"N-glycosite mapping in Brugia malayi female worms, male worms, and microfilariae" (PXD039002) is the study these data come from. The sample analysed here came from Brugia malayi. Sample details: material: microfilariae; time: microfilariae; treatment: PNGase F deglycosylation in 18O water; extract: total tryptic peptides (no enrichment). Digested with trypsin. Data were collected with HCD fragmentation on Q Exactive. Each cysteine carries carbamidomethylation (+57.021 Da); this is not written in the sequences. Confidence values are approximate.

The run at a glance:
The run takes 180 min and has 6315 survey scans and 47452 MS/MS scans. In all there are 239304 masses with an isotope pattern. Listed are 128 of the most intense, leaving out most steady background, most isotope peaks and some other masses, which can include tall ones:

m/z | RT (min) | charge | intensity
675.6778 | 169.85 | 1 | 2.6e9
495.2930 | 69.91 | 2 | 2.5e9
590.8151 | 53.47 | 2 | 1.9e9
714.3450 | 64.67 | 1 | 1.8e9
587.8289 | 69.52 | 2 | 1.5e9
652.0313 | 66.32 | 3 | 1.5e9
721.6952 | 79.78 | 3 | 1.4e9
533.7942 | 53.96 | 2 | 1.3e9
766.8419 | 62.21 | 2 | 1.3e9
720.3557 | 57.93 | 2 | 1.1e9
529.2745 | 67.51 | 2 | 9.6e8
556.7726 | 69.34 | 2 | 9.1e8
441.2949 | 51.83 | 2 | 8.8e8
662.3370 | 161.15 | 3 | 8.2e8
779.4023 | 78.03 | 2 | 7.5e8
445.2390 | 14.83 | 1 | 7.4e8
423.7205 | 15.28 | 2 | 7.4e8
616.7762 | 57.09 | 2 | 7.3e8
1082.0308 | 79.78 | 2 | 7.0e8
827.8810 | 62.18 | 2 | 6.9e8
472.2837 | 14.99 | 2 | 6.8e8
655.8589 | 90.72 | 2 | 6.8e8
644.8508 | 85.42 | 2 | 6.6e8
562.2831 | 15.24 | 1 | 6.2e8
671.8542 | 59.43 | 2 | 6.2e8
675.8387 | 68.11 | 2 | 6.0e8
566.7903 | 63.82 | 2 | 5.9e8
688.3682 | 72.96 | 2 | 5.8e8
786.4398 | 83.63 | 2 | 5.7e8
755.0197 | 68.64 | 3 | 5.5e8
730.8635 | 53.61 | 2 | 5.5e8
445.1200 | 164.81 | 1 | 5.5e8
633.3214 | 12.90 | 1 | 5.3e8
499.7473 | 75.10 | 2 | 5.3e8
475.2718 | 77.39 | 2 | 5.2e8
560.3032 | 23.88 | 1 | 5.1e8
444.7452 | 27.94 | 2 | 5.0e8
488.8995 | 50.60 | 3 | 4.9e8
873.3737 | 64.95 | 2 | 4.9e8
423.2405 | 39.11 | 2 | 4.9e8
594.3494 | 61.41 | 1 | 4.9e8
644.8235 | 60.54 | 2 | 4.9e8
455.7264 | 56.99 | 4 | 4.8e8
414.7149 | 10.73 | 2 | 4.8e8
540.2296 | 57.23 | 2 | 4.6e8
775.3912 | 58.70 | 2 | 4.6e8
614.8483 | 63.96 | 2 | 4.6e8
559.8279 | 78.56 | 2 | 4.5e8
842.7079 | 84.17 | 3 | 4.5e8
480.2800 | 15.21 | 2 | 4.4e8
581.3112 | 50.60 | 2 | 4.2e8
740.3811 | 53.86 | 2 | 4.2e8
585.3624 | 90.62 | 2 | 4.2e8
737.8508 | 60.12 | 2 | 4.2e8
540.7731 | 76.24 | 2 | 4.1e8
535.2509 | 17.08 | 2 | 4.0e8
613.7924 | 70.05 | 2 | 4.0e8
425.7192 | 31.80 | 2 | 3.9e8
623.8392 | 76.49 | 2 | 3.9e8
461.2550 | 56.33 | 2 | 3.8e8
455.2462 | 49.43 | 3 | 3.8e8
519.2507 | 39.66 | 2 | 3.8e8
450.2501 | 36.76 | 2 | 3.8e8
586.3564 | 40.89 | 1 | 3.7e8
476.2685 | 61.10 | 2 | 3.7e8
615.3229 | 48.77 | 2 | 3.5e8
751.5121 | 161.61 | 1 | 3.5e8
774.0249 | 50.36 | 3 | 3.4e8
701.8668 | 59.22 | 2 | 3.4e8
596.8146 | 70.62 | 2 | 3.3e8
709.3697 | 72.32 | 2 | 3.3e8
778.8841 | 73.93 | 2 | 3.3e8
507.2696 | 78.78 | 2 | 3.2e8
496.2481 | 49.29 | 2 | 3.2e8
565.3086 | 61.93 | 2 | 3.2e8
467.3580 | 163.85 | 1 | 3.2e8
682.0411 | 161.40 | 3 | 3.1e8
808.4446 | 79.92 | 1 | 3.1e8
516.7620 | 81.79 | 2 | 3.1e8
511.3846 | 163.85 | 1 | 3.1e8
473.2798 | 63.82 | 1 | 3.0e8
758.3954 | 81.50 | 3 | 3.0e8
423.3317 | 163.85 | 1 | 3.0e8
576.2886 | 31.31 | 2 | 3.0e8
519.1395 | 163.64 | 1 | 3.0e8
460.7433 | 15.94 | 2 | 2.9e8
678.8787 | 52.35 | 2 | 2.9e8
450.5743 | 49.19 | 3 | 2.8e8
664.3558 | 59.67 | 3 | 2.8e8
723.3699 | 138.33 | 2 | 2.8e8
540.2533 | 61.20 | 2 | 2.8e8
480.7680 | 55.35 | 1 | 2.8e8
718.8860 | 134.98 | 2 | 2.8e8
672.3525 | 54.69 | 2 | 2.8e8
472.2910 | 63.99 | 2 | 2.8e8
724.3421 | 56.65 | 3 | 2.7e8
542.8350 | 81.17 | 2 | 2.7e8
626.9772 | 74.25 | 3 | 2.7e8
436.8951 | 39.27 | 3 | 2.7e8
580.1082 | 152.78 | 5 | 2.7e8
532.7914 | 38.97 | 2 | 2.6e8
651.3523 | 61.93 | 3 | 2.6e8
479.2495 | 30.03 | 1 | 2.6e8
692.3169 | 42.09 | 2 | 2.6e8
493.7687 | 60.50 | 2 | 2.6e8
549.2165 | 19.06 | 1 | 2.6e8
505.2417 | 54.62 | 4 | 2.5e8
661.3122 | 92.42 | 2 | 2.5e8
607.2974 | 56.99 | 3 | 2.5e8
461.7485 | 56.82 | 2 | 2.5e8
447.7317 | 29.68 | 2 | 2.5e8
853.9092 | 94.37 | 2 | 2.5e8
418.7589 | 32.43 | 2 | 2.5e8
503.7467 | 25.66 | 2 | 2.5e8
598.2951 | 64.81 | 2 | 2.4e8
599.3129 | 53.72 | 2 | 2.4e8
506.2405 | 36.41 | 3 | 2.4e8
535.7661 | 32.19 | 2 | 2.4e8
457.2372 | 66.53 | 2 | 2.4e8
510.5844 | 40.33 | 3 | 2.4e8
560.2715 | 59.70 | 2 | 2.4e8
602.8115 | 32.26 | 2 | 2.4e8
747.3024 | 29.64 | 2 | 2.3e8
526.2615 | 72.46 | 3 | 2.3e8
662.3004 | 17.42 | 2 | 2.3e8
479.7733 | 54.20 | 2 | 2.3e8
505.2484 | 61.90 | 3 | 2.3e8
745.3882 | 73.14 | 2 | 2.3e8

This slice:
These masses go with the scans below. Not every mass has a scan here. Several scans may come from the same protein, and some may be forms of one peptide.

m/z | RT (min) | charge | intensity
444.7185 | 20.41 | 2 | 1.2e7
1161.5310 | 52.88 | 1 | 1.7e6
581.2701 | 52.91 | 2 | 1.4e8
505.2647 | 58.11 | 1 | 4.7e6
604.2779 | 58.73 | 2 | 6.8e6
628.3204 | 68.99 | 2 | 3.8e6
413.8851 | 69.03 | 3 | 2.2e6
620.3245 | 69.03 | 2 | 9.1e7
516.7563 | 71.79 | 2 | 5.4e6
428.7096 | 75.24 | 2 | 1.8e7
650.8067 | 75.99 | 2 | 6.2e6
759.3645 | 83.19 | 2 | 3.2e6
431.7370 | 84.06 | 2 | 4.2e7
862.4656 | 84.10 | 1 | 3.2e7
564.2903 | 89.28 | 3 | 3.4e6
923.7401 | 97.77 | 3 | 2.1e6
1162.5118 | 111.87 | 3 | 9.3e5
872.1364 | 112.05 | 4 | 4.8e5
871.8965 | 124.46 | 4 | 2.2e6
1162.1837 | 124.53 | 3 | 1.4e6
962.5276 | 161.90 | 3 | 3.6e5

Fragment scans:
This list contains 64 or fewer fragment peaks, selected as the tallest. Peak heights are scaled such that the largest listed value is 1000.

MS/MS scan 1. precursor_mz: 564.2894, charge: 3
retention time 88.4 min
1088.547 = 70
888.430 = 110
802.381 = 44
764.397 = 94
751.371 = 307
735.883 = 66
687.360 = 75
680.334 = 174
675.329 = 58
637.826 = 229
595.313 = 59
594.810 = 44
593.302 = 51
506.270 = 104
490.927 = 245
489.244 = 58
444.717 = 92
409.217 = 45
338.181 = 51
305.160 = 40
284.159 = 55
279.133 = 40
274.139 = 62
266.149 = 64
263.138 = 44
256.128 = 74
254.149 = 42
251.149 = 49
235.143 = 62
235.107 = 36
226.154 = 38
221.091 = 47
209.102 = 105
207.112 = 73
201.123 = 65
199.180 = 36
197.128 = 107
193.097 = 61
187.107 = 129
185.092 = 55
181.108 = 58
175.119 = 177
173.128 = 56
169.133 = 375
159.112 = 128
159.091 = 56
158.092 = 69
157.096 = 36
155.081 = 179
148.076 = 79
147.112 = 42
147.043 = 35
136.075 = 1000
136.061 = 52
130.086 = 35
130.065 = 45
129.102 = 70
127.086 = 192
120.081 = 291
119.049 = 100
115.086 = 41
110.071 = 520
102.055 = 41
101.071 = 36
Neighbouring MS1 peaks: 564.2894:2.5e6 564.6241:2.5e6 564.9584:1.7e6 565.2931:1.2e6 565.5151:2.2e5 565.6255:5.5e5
Assignments: 110.071 is immonium H | 120.081 is immonium F | 127.086 is int. GP-CO | 136.075 is immonium Y | 155.081 is int. GP | 157.096 is int. SP-CO | 158.092 is y1-NH3 | 159.112 is int. VS-CO | 169.133 is int. PV-CO | 173.128 is int. SL-CO | 175.119 is y1 | 181.108 is int. HA-CO | 185.092 is int. SP | 187.107 is int. VS | 193.097 is a2 | 197.128 is int. PV | 201.123 is int. SL | 207.112 is int. SF-CO | 209.102 is int. HA | 221.091 is b2 | 235.107 is int. SF | 251.149 is int. LH | 254.149 is int. GPV | 256.128 is int. SVS-H2O | 266.149 is int. PVS-H2O | 274.139 is int. SVS | 284.159 is int. PVS | 305.160 is y2-NH3 | 338.181 is int. SLH | 409.217 is y3 | 444.717 is y8++ | 489.244 is y4-NH3 | 490.927 is y14+++ | 506.270 is y4 | 593.302 is y5 | 637.826 is y12++ | 680.334 is y6 | 687.360 is y13++ | 735.883 is y14++ | 751.371 is y7 | 764.397 is y15++ | 888.430 is y8 | 1088.547 is y10
Candidate sequences:
1. YGPVSVSLHASSPSFR: 0.99
From: Cathepsin L-like cysteine proteinase (Bm-CPL-2, Q8IU32)

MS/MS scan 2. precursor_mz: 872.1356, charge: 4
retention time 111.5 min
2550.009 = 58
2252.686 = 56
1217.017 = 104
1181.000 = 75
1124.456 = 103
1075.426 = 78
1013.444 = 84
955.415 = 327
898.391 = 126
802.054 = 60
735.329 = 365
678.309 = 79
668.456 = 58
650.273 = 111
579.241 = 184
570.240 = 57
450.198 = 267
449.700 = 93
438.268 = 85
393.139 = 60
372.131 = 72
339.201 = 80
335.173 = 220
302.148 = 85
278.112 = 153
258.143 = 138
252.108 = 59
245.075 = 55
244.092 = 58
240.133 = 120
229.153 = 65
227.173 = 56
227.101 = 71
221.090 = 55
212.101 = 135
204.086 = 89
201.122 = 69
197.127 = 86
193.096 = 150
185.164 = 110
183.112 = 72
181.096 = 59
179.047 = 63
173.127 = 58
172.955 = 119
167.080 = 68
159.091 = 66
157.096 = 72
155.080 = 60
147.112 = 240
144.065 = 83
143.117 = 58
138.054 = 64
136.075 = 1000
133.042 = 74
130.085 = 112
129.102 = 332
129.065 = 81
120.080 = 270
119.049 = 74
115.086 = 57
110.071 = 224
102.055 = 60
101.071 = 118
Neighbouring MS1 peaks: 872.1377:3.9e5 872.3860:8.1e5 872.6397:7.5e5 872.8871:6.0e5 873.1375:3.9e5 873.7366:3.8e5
Assignments: 102.055 is immonium E | 110.071 is immonium H | 129.102 is y1-H2O | 130.085 is y1-NH3 | 133.042 is immonium C(cam) | 136.075 is immonium Y | 147.112 is y1 | 157.096 is int. VG | 193.096 is int. GY-CO | 212.101 is int. PN | 221.090 is int. GY | 240.133 is b3-H2O | 245.075 is int. DE | 252.108 is int. NH | 258.143 is b3 | 278.112 is int. YN | 335.173 is y3 | 372.131 is int. PNC | 393.139 is int. YND | 449.700 is y8++ | 450.198 is y4 | 579.241 is y5 | 650.273 is b6 | 678.309 is y6 | 735.329 is y7 | 898.391 is y8 | 955.415 is y9 | 1124.456 is b20++ | 1181.000 is b21++
Candidate sequences:
1. SGIYNDPNCPSDEDYVNHAVLAVGYGVEN[Deamidated]GMK: 0.90
From: Cathepsin L-like cysteine proteinase (Bm-CPL-2, Q8IU32)

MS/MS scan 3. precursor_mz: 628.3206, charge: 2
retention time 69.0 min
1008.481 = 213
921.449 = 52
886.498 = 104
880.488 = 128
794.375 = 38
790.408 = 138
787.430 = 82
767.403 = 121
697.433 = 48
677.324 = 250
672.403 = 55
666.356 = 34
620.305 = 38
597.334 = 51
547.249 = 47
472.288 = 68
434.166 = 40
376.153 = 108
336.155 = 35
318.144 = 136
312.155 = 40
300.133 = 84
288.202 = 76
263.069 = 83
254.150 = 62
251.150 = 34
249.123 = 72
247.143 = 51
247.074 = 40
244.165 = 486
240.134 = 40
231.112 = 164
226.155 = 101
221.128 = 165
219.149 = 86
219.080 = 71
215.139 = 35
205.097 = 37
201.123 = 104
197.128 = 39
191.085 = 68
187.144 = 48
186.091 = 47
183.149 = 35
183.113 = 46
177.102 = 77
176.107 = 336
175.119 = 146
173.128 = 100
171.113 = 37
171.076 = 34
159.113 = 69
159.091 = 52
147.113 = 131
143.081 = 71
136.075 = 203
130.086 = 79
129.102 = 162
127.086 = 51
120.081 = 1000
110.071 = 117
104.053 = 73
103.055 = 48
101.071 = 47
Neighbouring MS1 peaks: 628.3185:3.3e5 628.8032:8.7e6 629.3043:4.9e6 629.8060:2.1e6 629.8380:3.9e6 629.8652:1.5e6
Assignments: 101.071 is immonium Q | 104.053 is immonium M | 136.075 is immonium Y | 175.119 is y1 | 263.069 is b2 | 312.155 is b3-CH4SO | 376.153 is b3 | 666.356 is y5 | 767.403 is y6 | 880.488 is y7
Candidate sequences:
1. M[Oxidation]DIITTYVQR: 0.90
From: Bm12868 (Bm12868, A0A0K0IW34)

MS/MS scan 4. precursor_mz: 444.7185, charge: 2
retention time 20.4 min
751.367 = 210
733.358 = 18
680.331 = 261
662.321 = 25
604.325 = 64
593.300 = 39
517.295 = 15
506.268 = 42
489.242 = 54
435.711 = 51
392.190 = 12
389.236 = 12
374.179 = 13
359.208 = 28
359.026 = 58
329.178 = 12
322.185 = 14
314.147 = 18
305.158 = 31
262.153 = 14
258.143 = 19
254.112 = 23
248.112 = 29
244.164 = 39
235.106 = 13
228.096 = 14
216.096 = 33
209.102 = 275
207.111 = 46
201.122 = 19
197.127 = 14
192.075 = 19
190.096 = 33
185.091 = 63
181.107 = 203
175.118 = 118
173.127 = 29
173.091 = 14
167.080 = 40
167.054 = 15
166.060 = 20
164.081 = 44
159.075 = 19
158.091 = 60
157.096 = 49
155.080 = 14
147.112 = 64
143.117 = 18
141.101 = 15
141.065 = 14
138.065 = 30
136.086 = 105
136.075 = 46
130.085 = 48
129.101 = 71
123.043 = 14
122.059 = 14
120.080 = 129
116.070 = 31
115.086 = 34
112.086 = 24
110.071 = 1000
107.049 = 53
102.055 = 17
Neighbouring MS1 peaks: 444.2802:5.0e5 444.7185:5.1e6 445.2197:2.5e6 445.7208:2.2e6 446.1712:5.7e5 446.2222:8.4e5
Relative to scan 1, the neutral mass is about 802.42 Da lighter. Shared peaks include scan 1's y1, y4, y5, y6 and y7.
Assignments: 110.071 is immonium H | 112.086 is immonium R-NH3 | 120.080 is immonium F | 141.065 is int. AS-H2O | 157.096 is int. SP-CO | 158.091 is y1-NH3 | 159.075 is int. AS | 167.080 is int. SP-H2O | 175.118 is y1 | 181.107 is a2 | 185.091 is int. SP | 207.111 is int. SF-CO | 209.102 is b2 | 235.106 is int. SF | 305.158 is y2-NH3 | 322.185 is y2 | 392.190 is y3-NH3 | 435.711 is parent-H2O++ | 489.242 is y4-NH3 | 506.268 is y4 | 593.300 is y5 | 662.321 is y6-H2O | 680.331 is y6 | 733.358 is y7-H2O | 751.367 is y7
Candidate sequences:
1. HASSPSFR: 0.99
From: Cathepsin L-like cysteine proteinase (Bm-CPL-2, Q8IU32)

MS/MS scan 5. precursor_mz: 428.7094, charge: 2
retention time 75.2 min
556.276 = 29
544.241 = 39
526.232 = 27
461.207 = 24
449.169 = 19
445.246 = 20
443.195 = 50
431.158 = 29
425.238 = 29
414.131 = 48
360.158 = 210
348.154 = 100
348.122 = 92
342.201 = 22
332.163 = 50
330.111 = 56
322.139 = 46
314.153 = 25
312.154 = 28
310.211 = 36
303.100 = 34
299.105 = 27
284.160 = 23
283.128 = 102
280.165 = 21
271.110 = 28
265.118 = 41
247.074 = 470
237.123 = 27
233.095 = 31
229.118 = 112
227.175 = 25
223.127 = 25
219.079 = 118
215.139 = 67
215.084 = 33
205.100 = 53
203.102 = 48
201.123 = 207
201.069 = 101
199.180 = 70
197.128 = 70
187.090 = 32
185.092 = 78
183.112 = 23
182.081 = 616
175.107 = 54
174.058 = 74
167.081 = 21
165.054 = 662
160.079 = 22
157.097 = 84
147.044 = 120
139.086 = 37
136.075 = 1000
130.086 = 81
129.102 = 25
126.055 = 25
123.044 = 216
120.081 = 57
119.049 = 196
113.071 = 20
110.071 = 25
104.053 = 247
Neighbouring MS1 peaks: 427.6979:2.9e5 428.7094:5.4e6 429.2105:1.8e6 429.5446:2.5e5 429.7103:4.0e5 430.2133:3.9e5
Assignments: 104.053 is immonium M | 136.075 is immonium Y | 175.107 is int. TT-CO | 182.081 is y1 | 185.092 is int. TT-H2O | 197.128 is int. IT-H2O | 199.180 is int. II-CO | 201.123 is int. DI-CO | 203.102 is int. TT | 215.139 is int. IT | 219.079 is a2 | 227.175 is int. II | 229.118 is int. DI | 247.074 is b2 | 265.118 is y2-H2O | 283.128 is y2 | 332.163 is a3 | 342.201 is int. DII | 360.158 is b3 | 556.276 is b5-H2O
Candidate sequences:
1. MDIITTY: 0.40
2. MDLLTTY: 0.40
From: Bm12868 (Bm12868, A0A0K0IW34), if the peptide is right

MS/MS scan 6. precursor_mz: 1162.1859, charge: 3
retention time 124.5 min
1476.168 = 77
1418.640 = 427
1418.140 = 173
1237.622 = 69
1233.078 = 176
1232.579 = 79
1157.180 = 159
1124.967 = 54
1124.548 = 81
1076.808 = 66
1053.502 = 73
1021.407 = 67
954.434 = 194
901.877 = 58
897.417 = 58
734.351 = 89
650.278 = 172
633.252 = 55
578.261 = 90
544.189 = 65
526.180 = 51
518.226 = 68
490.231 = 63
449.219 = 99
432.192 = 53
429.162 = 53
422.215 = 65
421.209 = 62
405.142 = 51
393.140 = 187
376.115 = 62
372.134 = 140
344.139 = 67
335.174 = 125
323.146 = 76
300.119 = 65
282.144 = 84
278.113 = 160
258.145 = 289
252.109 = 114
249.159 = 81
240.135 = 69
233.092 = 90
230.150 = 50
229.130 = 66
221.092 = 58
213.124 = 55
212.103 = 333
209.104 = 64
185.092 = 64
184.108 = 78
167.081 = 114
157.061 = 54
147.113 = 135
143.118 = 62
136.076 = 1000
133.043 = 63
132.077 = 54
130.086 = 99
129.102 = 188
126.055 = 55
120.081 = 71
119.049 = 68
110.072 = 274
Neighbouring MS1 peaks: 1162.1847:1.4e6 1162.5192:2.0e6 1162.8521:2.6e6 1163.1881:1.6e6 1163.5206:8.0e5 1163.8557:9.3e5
Compared with scan 2, this peptide measures about 0.98 Da lighter. Recurring here: scan 2's b3, b6, y1 and y3. Moved by the same mass: that scan's y4 to 449.219, y5 to 578.261, y7 to 734.351, y8 to 897.417, y9 to 954.434.
Assignments: 110.072 is immonium H | 129.102 is y1-H2O | 130.086 is y1-NH3 | 133.043 is immonium C(cam) | 136.076 is immonium Y | 147.113 is y1 | 167.081 is int. PS-H2O | 184.108 is int. PN-CO | 185.092 is int. PS | 209.104 is int. HA | 212.103 is int. PN | 221.092 is int. GY | 230.150 is a3 | 240.135 is b3-H2O | 252.109 is int. NH | 258.145 is b3 | 278.113 is int. YN | 300.119 is int. PSD | 323.146 is int. NHA | 335.174 is y3 | 372.134 is int. PNC | 393.140 is int. YND | 421.209 is b4 | 422.215 is int. VNHA | 429.162 is int. PSDE | 432.192 is y4-NH3 | 449.219 is y4 | 518.226 is b5-NH3 | 544.189 is int. PSDED | 578.261 is y5 | 633.252 is b6-NH3 | 650.278 is b6 | 734.351 is y7 | 897.417 is y8 | 954.434 is y9 | 1021.407 is b9 | 1053.502 is y10 | 1124.548 is y11 | 1232.579 is y23++ | 1233.078 is y23++ 13C | 1237.622 is y12 | 1418.140 is y26++ | 1418.640 is y26++ 13C
Candidate sequences:
1. SGIYNDPNCPSDEDYVNHAVLAVGYGVENGMK: 0.90
From: Cathepsin L-like cysteine proteinase (Bm-CPL-2, Q8IU32)

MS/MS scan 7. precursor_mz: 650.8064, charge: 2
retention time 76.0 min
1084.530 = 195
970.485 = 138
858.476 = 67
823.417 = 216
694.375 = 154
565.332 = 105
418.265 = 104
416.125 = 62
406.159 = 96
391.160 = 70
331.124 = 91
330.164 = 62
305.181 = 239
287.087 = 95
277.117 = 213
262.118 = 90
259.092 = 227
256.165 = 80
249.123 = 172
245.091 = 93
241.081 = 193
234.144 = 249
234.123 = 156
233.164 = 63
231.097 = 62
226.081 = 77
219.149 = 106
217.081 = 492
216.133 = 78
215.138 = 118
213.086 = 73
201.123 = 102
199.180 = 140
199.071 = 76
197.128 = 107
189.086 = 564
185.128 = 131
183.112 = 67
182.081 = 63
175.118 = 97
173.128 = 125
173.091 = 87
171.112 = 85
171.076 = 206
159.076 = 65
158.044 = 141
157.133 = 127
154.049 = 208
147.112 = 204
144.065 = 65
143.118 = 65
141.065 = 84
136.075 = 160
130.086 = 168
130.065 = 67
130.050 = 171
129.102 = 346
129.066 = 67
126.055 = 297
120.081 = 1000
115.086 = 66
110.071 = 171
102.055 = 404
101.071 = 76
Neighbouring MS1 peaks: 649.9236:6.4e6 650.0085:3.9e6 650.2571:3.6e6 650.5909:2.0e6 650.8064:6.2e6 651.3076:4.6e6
Assignments: 102.055 is immonium E | 120.081 is immonium F | 129.102 is y1-H2O | 130.086 is y1-NH3 | 141.065 is int. AS-H2O | 147.112 is y1 | 157.133 is int. LA-CO | 159.076 is int. AS | 185.128 is int. LA | 189.086 is a2 | 199.071 is b2-H2O | 216.133 is y2-H2O | 217.081 is b2 | 231.097 is int. EE-CO | 234.123 is int. NF-CO | 234.144 is y2 | 241.081 is int. EE-H2O | 249.123 is int. FE-CO | 259.092 is int. EE | 262.118 is int. NF | 277.117 is int. FE | 305.181 is y3 | 331.124 is b3 | 391.160 is int. ENF | 406.159 is int. FEE | 418.265 is y4 | 565.332 is y5 | 694.375 is y6 | 823.417 is y7 | 970.485 is y8 | 1084.530 is y9
Candidate sequences:
1. SENFEEFLASK: 0.99
From: Bm3963, isoform a (Bm3963, A0A0I9R2V8)

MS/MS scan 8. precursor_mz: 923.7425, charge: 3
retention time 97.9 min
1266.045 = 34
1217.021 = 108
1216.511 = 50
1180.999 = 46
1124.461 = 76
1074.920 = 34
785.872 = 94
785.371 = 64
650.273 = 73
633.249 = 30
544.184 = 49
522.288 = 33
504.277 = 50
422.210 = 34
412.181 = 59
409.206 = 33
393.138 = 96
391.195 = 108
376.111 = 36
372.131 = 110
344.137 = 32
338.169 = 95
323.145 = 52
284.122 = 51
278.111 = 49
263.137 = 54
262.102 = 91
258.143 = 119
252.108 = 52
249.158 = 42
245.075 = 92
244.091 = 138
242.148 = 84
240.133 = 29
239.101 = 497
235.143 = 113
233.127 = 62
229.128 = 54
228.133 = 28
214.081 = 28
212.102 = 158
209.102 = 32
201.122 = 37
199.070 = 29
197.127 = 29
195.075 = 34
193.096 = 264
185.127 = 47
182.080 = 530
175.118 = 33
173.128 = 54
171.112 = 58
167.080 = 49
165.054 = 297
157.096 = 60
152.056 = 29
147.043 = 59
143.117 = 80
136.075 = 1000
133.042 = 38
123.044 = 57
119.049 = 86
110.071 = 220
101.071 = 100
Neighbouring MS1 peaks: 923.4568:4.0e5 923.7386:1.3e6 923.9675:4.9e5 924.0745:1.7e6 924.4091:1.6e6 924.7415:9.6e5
Against scan 6, this peptide measures about 715.33 Da lighter. The peaks in common include that scan's b3 and b6. Moved by the same mass: that scan's y8 to 182.080 (y1 here), y9 to 239.101 (y2 here), y10 to 338.169 (y3 here), y12 to 522.288 (y5 here).
Assignments: 110.071 is immonium H | 133.042 is immonium C(cam) | 136.075 is immonium Y | 143.117 is int. GI-CO | 157.096 is int. VG | 171.112 is int. GI | 182.080 is y1 | 185.127 is int. LA | 209.102 is int. HA | 212.102 is int. PN | 228.133 is int. AVG | 235.143 is int. YV-CO | 239.101 is y2 | 240.133 is b3-H2O | 245.075 is int. DE | 252.108 is int. NH | 258.143 is b3 | 263.137 is int. YV | 278.111 is int. YN | 323.145 is int. NHA | 338.169 is y3 | 372.131 is int. PNC | 391.195 is y4-H2O | 393.138 is int. YND | 409.206 is y4 | 422.210 is int. VNHA | 522.288 is y5 | 544.184 is int. PSDED | 633.249 is b6-NH3 | 650.273 is b6 | 1074.920 is b19++ | 1124.461 is b20++ | 1180.999 is b21++ | 1216.511 is b22++ | 1217.021 is b22++ 13C | 1266.045 is b23++
Candidate sequences:
1. SGIYNDPNCPSDEDYVNHAVLAVGY: 0.90
From: Cathepsin L-like cysteine proteinase (Bm-CPL-2, Q8IU32)

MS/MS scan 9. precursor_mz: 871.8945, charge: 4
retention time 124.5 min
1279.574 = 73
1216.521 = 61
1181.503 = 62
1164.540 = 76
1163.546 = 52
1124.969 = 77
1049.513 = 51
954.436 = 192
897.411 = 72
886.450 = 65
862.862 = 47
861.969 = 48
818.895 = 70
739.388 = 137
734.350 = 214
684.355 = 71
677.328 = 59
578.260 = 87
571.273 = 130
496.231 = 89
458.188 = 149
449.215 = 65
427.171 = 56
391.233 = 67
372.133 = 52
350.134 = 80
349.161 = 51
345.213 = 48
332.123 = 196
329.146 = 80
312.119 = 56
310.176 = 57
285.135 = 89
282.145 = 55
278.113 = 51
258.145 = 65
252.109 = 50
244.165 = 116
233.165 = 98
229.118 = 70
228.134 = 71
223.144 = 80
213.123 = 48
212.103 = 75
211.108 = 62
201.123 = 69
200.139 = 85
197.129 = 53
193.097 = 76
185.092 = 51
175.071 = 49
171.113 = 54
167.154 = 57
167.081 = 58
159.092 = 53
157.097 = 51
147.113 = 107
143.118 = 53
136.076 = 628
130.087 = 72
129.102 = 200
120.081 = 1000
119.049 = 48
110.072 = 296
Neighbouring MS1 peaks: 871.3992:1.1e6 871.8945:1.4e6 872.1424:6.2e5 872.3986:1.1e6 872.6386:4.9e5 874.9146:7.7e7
Same neutral mass as scan 6, at another charge and at about the same time. The peaks in common include that scan's b3, y1, y4, y5, y7, y8 and y9.
Assignments: 110.072 is immonium H | 129.102 is y1-H2O | 130.087 is y1-NH3 | 136.076 is immonium Y | 147.113 is y1 | 228.134 is int. AVG | 258.145 is b3 | 278.113 is int. GYG | 372.133 is int. PNC | 449.215 is y4 | 578.260 is y5 | 677.328 is y6 | 734.350 is y7 | 897.411 is y8 | 954.436 is y9 | 1216.521 is b22++
Candidate sequences:
1. SGIYNDPNCPSDEDYVNHAVLAVGYGVENGMK: 0.90
From: Cathepsin L-like cysteine proteinase (Bm-CPL-2, Q8IU32)

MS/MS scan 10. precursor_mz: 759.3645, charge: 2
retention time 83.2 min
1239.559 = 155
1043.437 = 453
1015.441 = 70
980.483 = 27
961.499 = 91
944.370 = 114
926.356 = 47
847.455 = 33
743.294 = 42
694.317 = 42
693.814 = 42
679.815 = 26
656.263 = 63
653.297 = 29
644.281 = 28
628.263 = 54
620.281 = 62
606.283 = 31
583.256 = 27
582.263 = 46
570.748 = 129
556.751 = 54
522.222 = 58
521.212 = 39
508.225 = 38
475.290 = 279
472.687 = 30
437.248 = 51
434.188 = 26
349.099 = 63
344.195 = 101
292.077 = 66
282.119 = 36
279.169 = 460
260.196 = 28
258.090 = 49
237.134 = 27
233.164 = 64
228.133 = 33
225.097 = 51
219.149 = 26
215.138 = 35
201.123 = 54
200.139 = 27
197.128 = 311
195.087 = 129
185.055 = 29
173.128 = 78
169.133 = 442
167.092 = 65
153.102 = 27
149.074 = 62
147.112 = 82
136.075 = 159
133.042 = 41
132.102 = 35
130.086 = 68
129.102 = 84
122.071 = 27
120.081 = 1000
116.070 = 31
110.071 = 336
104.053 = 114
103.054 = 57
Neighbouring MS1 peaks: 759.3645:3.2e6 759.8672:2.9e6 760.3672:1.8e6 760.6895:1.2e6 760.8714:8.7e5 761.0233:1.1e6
Assignments: 104.053 is immonium M | 110.071 is immonium H | 120.081 is immonium F | 132.102 is y1 | 133.042 is immonium C(cam) | 167.092 is int. GH-CO | 169.133 is int. VP-CO | 195.087 is int. GH | 197.128 is int. VP | 225.097 is int. HS | 228.133 is int. GIG | 279.169 is y2 | 282.119 is int. GHS | 292.077 is b2 | 344.195 is int. PVF | 349.099 is b3 | 472.687 is b9++ | 475.290 is y4 | 522.222 is b10++ | 570.748 is b11++ | 620.281 is b12++ | 628.263 is a6 | 656.263 is b6 | 693.814 is b13++ | 694.317 is b13++ 13C | 743.294 is b7 | 926.356 is b9-H2O | 944.370 is b9 | 1015.441 is a10 | 1043.437 is b10 | 1239.559 is b12
Candidate sequences:
1. MCGIGHSSNVPVFI: 0.99
From: Cathepsin L-like cysteine proteinase (Bm-CPL-2, Q8IU32)

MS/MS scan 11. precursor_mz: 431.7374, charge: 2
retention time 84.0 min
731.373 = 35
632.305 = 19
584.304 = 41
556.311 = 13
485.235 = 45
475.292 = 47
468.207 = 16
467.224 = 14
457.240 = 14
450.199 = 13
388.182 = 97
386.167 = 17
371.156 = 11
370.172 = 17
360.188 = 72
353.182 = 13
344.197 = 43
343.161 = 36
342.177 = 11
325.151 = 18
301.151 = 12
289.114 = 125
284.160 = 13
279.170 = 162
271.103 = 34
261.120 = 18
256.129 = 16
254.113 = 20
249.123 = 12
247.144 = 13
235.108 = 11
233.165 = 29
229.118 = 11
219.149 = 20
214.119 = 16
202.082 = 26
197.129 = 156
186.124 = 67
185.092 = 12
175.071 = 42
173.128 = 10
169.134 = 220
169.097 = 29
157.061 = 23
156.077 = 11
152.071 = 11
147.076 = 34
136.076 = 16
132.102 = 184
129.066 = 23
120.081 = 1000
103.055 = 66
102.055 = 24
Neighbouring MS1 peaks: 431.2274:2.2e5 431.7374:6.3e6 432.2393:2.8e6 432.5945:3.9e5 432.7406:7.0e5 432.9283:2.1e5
Compared with scan 10, this peptide measures about 655.25 Da lighter. Shared peaks include scan 10's y1, y2 and y4. Moved by the same mass: that scan's b9 to 289.114 (b3 here), b10 to 388.182 (b4 here), b12 to 584.304 (b6 here).
Assignments: 120.081 is immonium F | 132.102 is y1 | 147.076 is a2 | 157.061 is b2-H2O | 169.134 is int. VP-CO | 175.071 is b2 | 186.124 is int. NV-CO | 197.129 is int. VP | 202.082 is int. SN | 214.119 is int. NV | 219.149 is int. VF-CO | 247.144 is int. VF | 261.120 is a3 | 271.103 is b3-H2O | 279.170 is y2 | 289.114 is b3 | 301.151 is int. SNV | 344.197 is int. PVF | 360.188 is a4 | 370.172 is b4-H2O | 371.156 is b4-NH3 | 388.182 is b4 | 457.240 is a5 | 467.224 is b5-H2O | 468.207 is b5-NH3 | 475.292 is y4 | 485.235 is b5 | 556.311 is a6 | 584.304 is b6 | 731.373 is b7
Candidate sequences:
1. SSNVPVFI: 0.99
From: Cathepsin L-like cysteine proteinase (Bm-CPL-2, Q8IU32)

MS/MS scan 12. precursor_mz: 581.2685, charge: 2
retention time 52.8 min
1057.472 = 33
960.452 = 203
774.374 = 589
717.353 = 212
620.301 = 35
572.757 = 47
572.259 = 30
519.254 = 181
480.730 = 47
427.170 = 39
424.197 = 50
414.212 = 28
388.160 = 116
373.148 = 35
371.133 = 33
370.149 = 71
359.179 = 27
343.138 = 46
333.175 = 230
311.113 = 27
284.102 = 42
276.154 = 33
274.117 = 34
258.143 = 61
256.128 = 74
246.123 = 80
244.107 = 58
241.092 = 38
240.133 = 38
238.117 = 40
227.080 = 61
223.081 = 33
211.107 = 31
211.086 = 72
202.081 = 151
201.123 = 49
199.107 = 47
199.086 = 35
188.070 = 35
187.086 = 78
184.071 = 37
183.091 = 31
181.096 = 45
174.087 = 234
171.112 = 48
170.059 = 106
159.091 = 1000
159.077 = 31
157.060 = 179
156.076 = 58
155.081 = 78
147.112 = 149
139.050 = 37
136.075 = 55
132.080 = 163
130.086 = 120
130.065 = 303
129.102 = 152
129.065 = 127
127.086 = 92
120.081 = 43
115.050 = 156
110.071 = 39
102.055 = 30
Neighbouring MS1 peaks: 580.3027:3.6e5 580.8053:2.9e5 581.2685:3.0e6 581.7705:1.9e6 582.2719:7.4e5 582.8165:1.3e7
Assignments: 102.055 is immonium E | 127.086 is int. GP-CO | 129.102 is y1-H2O | 130.086 is y1-NH3 | 147.112 is y1 | 155.081 is int. GP | 159.091 is immonium W | 171.112 is int. PT-CO | 174.087 is a2 | 181.096 is int. PT-H2O | 184.071 is b2-H2O | 199.107 is int. PT | 202.081 is b2 | 238.117 is int. GPT-H2O | 244.107 is int. WG | 246.123 is int. SW-CO | 256.128 is int. GPT | 258.143 is y2-H2O | 274.117 is int. SW | 276.154 is y2 | 333.175 is y3 | 359.179 is y6++ | 370.149 is b3-H2O | 371.133 is b3-NH3 | 373.148 is int. WGE | 388.160 is b3 | 427.170 is b4-H2O | 480.730 is y8++ | 519.254 is y4 | 572.259 is parent-H2O++ | 572.757 is parent-NH3++ | 620.301 is y5 | 717.353 is y6 | 774.374 is y7 | 960.452 is y8
Candidate sequences:
1. NSWGPTWGEK: 0.99
From: Cathepsin L-like cysteine proteinase (Bm-CPL-2, Q8IU32)

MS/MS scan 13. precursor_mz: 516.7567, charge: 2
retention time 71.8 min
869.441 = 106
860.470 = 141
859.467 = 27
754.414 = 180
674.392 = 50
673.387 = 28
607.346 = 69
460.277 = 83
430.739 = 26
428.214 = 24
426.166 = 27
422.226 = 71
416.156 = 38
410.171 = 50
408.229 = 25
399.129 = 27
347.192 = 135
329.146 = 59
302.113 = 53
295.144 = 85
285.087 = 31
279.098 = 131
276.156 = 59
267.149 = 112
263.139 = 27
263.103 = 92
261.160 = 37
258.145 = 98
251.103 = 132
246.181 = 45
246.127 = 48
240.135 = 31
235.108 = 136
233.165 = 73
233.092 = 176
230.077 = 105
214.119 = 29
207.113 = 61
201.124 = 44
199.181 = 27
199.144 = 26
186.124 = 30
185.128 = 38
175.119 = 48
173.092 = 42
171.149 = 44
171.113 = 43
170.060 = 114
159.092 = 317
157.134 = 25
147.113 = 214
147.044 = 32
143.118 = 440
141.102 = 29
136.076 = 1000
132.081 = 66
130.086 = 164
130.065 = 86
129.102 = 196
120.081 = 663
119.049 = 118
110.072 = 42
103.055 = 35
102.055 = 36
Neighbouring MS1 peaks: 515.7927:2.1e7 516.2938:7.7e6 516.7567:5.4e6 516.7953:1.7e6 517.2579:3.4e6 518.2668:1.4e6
Assignments: 102.055 is immonium E | 120.081 is immonium F | 129.102 is y1-H2O | 130.086 is y1-NH3 | 136.076 is immonium Y | 147.113 is y1 | 157.134 is int. IA-CO | 185.128 is int. IA | 233.165 is int. FI-CO | 235.108 is int. DF-CO | 251.103 is a2 | 258.145 is y2-H2O | 261.160 is int. FI | 263.103 is int. DF | 267.149 is int. FF-CO | 276.156 is y2 | 279.098 is b2 | 295.144 is int. FF | 347.192 is y3 | 408.229 is int. FFI | 410.171 is int. DFF | 426.166 is b3 | 460.277 is y4 | 607.346 is y5 | 754.414 is y6 | 869.441 is y7
Candidate sequences:
1. YDFFIAEK: 0.99
From: Bm4941, isoform b (Bm4941, A0A1P6C2X4)

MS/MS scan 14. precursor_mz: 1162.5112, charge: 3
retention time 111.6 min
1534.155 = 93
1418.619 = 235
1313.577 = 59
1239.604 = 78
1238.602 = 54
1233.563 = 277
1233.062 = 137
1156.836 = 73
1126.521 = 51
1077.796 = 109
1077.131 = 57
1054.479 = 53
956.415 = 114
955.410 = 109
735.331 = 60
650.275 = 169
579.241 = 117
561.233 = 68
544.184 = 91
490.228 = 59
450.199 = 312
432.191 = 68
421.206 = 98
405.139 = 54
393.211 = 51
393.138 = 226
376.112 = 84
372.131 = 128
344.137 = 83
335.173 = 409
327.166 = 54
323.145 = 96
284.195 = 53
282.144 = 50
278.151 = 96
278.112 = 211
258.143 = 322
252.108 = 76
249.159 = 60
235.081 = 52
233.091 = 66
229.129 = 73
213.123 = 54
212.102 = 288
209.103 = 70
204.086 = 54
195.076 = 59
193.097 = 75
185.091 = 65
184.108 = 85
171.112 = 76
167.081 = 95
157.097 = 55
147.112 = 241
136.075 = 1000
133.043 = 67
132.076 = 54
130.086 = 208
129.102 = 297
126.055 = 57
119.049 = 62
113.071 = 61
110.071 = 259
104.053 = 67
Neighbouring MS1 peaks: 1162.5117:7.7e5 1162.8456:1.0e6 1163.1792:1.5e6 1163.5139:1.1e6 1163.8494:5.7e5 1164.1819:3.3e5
The same neutral mass as scan 2, in a different charge state and at about the same time. Shared peaks include scan 2's b3, b6, y1, y3, y4, y5, y7 and y9.
Assignments: 104.053 is immonium M | 110.071 is immonium H | 129.102 is y1-H2O | 130.086 is y1-NH3 | 133.043 is immonium C(cam) | 136.075 is immonium Y | 147.112 is y1 | 157.097 is int. VG | 167.081 is int. PS-H2O | 171.112 is int. GI | 184.108 is int. PN-CO | 185.091 is int. PS | 209.103 is int. HA | 212.102 is int. PN | 252.108 is int. NH | 258.143 is b3 | 278.112 is int. YN | 278.151 is y2 | 284.195 is int. AVL | 323.145 is int. NHA | 335.173 is y3 | 372.131 is int. PNC | 393.138 is int. YND | 393.211 is a4 | 421.206 is b4 | 432.191 is y4-H2O | 450.199 is y4 | 544.184 is int. PSDED | 561.233 is y5-H2O | 579.241 is y5 | 650.275 is b6 | 735.331 is y7 | 955.410 is y9 | 956.415 is y9 13C | 1054.479 is y10 | 1156.836 is parent-NH3+++ | 1233.062 is y23++ | 1233.563 is y23++ 13C | 1238.602 is y12 | 1239.604 is y12 13C | 1418.619 is y26++
Candidate sequences:
1. SGIYNDPNCPSDEDYVNHAVLAVGYGVEN[Deamidated]GMK: 0.90
From: Cathepsin L-like cysteine proteinase (Bm-CPL-2, Q8IU32)

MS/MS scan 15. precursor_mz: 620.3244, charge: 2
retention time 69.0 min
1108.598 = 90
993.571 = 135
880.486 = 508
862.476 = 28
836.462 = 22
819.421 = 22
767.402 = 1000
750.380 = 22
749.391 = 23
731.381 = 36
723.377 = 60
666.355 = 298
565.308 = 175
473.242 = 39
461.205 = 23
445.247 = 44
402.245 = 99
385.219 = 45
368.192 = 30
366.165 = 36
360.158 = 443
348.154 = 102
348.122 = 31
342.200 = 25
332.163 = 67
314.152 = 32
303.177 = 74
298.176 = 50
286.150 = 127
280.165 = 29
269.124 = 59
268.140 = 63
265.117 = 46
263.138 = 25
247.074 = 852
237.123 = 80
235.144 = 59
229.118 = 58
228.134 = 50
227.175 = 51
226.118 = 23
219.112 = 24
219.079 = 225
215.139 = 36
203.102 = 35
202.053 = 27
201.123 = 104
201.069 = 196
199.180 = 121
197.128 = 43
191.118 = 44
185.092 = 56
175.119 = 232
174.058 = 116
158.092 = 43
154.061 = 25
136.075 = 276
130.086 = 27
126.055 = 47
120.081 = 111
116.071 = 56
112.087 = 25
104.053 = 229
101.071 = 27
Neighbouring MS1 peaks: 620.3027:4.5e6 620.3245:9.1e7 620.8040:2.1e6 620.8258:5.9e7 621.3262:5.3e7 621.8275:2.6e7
Compared with scan 3, this peptide measures about 15.99 Da lighter. Shared peaks include that scan's y1, y5, y6 and y7. Moved by the same mass: scan 3's b2 to 247.074, b3 to 360.158.
Assignments: 101.071 is immonium Q | 104.053 is immonium M | 112.087 is immonium R-NH3 | 136.075 is immonium Y | 158.092 is y1-NH3 | 175.119 is y1 | 185.092 is int. TT-H2O | 197.128 is int. IT-H2O | 199.180 is int. II-CO | 201.123 is int. DI-CO | 203.102 is int. TT | 215.139 is int. IT | 219.079 is a2 | 227.175 is int. II | 228.134 is int. VQ | 229.118 is int. DI | 235.144 is int. YV-CO | 237.123 is int. TY-CO | 247.074 is b2 | 263.138 is int. YV | 265.117 is int. TY | 286.150 is y2-NH3 | 303.177 is y2 | 332.163 is a3 | 342.200 is int. DII | 348.154 is int. TTY-H2O | 360.158 is b3 | 366.165 is int. TTY | 385.219 is y3-NH3 | 402.245 is y3 | 445.247 is a4 | 473.242 is b4 | 565.308 is y4 | 666.355 is y5 | 749.391 is y6-H2O | 750.380 is y6-NH3 | 767.402 is y6 | 862.476 is y7-H2O | 880.486 is y7 | 993.571 is y8 | 1108.598 is y9
Candidate sequences:
1. MDIITTYVQR: 0.99
From: Bm12868 (Bm12868, A0A0K0IW34)

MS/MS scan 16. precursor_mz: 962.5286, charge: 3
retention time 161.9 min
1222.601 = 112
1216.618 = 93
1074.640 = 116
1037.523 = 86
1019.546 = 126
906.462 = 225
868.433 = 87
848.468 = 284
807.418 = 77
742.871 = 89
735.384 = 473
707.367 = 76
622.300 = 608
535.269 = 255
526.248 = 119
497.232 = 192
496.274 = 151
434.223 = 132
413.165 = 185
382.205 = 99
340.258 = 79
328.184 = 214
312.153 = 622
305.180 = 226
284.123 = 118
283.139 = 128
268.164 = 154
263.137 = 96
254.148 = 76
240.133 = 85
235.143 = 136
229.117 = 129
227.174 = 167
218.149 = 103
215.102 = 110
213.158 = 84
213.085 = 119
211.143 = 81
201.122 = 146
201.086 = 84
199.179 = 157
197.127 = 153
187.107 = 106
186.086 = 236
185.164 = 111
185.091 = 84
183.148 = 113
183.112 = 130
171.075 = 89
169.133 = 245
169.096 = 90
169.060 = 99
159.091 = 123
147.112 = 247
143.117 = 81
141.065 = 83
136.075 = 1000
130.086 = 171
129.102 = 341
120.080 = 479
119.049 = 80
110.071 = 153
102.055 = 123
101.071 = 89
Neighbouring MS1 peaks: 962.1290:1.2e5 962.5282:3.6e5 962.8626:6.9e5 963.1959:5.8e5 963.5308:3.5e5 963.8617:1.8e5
Assignments: 102.055 is immonium E | 129.102 is y1-H2O | 130.086 is y1-NH3 | 136.075 is immonium Y | 147.112 is y1 | 169.060 is b2-NH3 | 169.133 is int. PV-CO | 183.148 is int. PL-CO | 185.091 is int. DP-CO | 185.164 is int. VL-CO | 186.086 is b2 | 187.107 is int. VD-CO | 197.127 is int. PV | 199.179 is int. LI-CO | 201.122 is y2-NH3 | 211.143 is int. PL | 213.085 is int. DP | 213.158 is int. VL | 215.102 is int. VD | 218.149 is y2 | 227.174 is int. LI | 229.117 is int. LD | 235.143 is int. YV-CO | 263.137 is int. YV | 268.164 is int. PLG | 283.139 is b3 | 305.180 is y3 | 312.153 is int. PVD | 328.184 is int. LDV | 340.258 is int. LIL | 382.205 is b4 | 434.223 is y4 | 496.274 is int. PLGLD | 497.232 is b5 | 535.269 is y5 | 622.300 is y6 | 707.367 is b7 | 735.384 is y7 | 848.468 is y8 | 1074.640 is y10 | 1222.601 is b12
Candidate sequences:
1. ANPVDPLGLDVMYVLDVLILLSTESAK: 0.99
From: Bm13791 (bma-mtr-4, A0A0H5S8K6)

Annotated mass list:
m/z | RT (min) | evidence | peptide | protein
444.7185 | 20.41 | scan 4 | HASSPSFR | Bm-CPL-2
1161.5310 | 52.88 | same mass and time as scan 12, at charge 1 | NSWGPTWGEK | Bm-CPL-2
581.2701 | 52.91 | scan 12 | NSWGPTWGEK | Bm-CPL-2
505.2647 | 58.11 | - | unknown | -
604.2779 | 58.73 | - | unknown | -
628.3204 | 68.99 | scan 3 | M[Oxidation]DIITTYVQR | Bm12868 (A0A0K0IW34)
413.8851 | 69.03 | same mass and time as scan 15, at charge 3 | MDIITTYVQR | Bm12868 (A0A0K0IW34)
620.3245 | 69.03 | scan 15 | MDIITTYVQR | Bm12868 (A0A0K0IW34)
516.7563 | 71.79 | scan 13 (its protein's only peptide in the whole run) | YDFFIAEK | Bm4941, isoform b (A0A1P6C2X4) (rests on one peptide)
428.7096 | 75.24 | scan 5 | MDIITTY (only a guess) | Bm12868 (A0A0K0IW34), if the peptide is right
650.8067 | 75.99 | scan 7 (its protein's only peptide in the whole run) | SENFEEFLASK | Bm3963, isoform a (A0A0I9R2V8) (rests on one peptide)
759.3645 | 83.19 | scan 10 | MCGIGHSSNVPVFI | Bm-CPL-2
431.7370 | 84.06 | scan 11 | SSNVPVFI | Bm-CPL-2
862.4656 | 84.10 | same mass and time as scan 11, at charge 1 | SSNVPVFI | Bm-CPL-2
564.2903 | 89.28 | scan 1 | YGPVSVSLHASSPSFR | Bm-CPL-2
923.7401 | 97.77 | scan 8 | SGIYNDPNCPSDEDYVNHAVLAVGY | Bm-CPL-2
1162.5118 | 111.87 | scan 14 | SGIYNDPNCPSDEDYVNHAVLAVGYGVEN[Deamidated]GMK | Bm-CPL-2
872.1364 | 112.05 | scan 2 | SGIYNDPNCPSDEDYVNHAVLAVGYGVEN[Deamidated]GMK | Bm-CPL-2
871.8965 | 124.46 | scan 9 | SGIYNDPNCPSDEDYVNHAVLAVGYGVENGMK | Bm-CPL-2
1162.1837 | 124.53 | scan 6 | SGIYNDPNCPSDEDYVNHAVLAVGYGVENGMK | Bm-CPL-2
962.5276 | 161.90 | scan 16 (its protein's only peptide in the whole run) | ANPVDPLGLDVMYVLDVLILLSTESAK | bma-mtr-4 (rests on one peptide)

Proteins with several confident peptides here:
- Scans 1, 2, 4, 6, 8, 9, 10, 11, 12 and 14: 7 peptides of Cathepsin L-like cysteine proteinase (Bm-CPL-2, Q8IU32). These scans cover residues 264-279, 283-314, 320-329 and 340-353 of its 353 residues.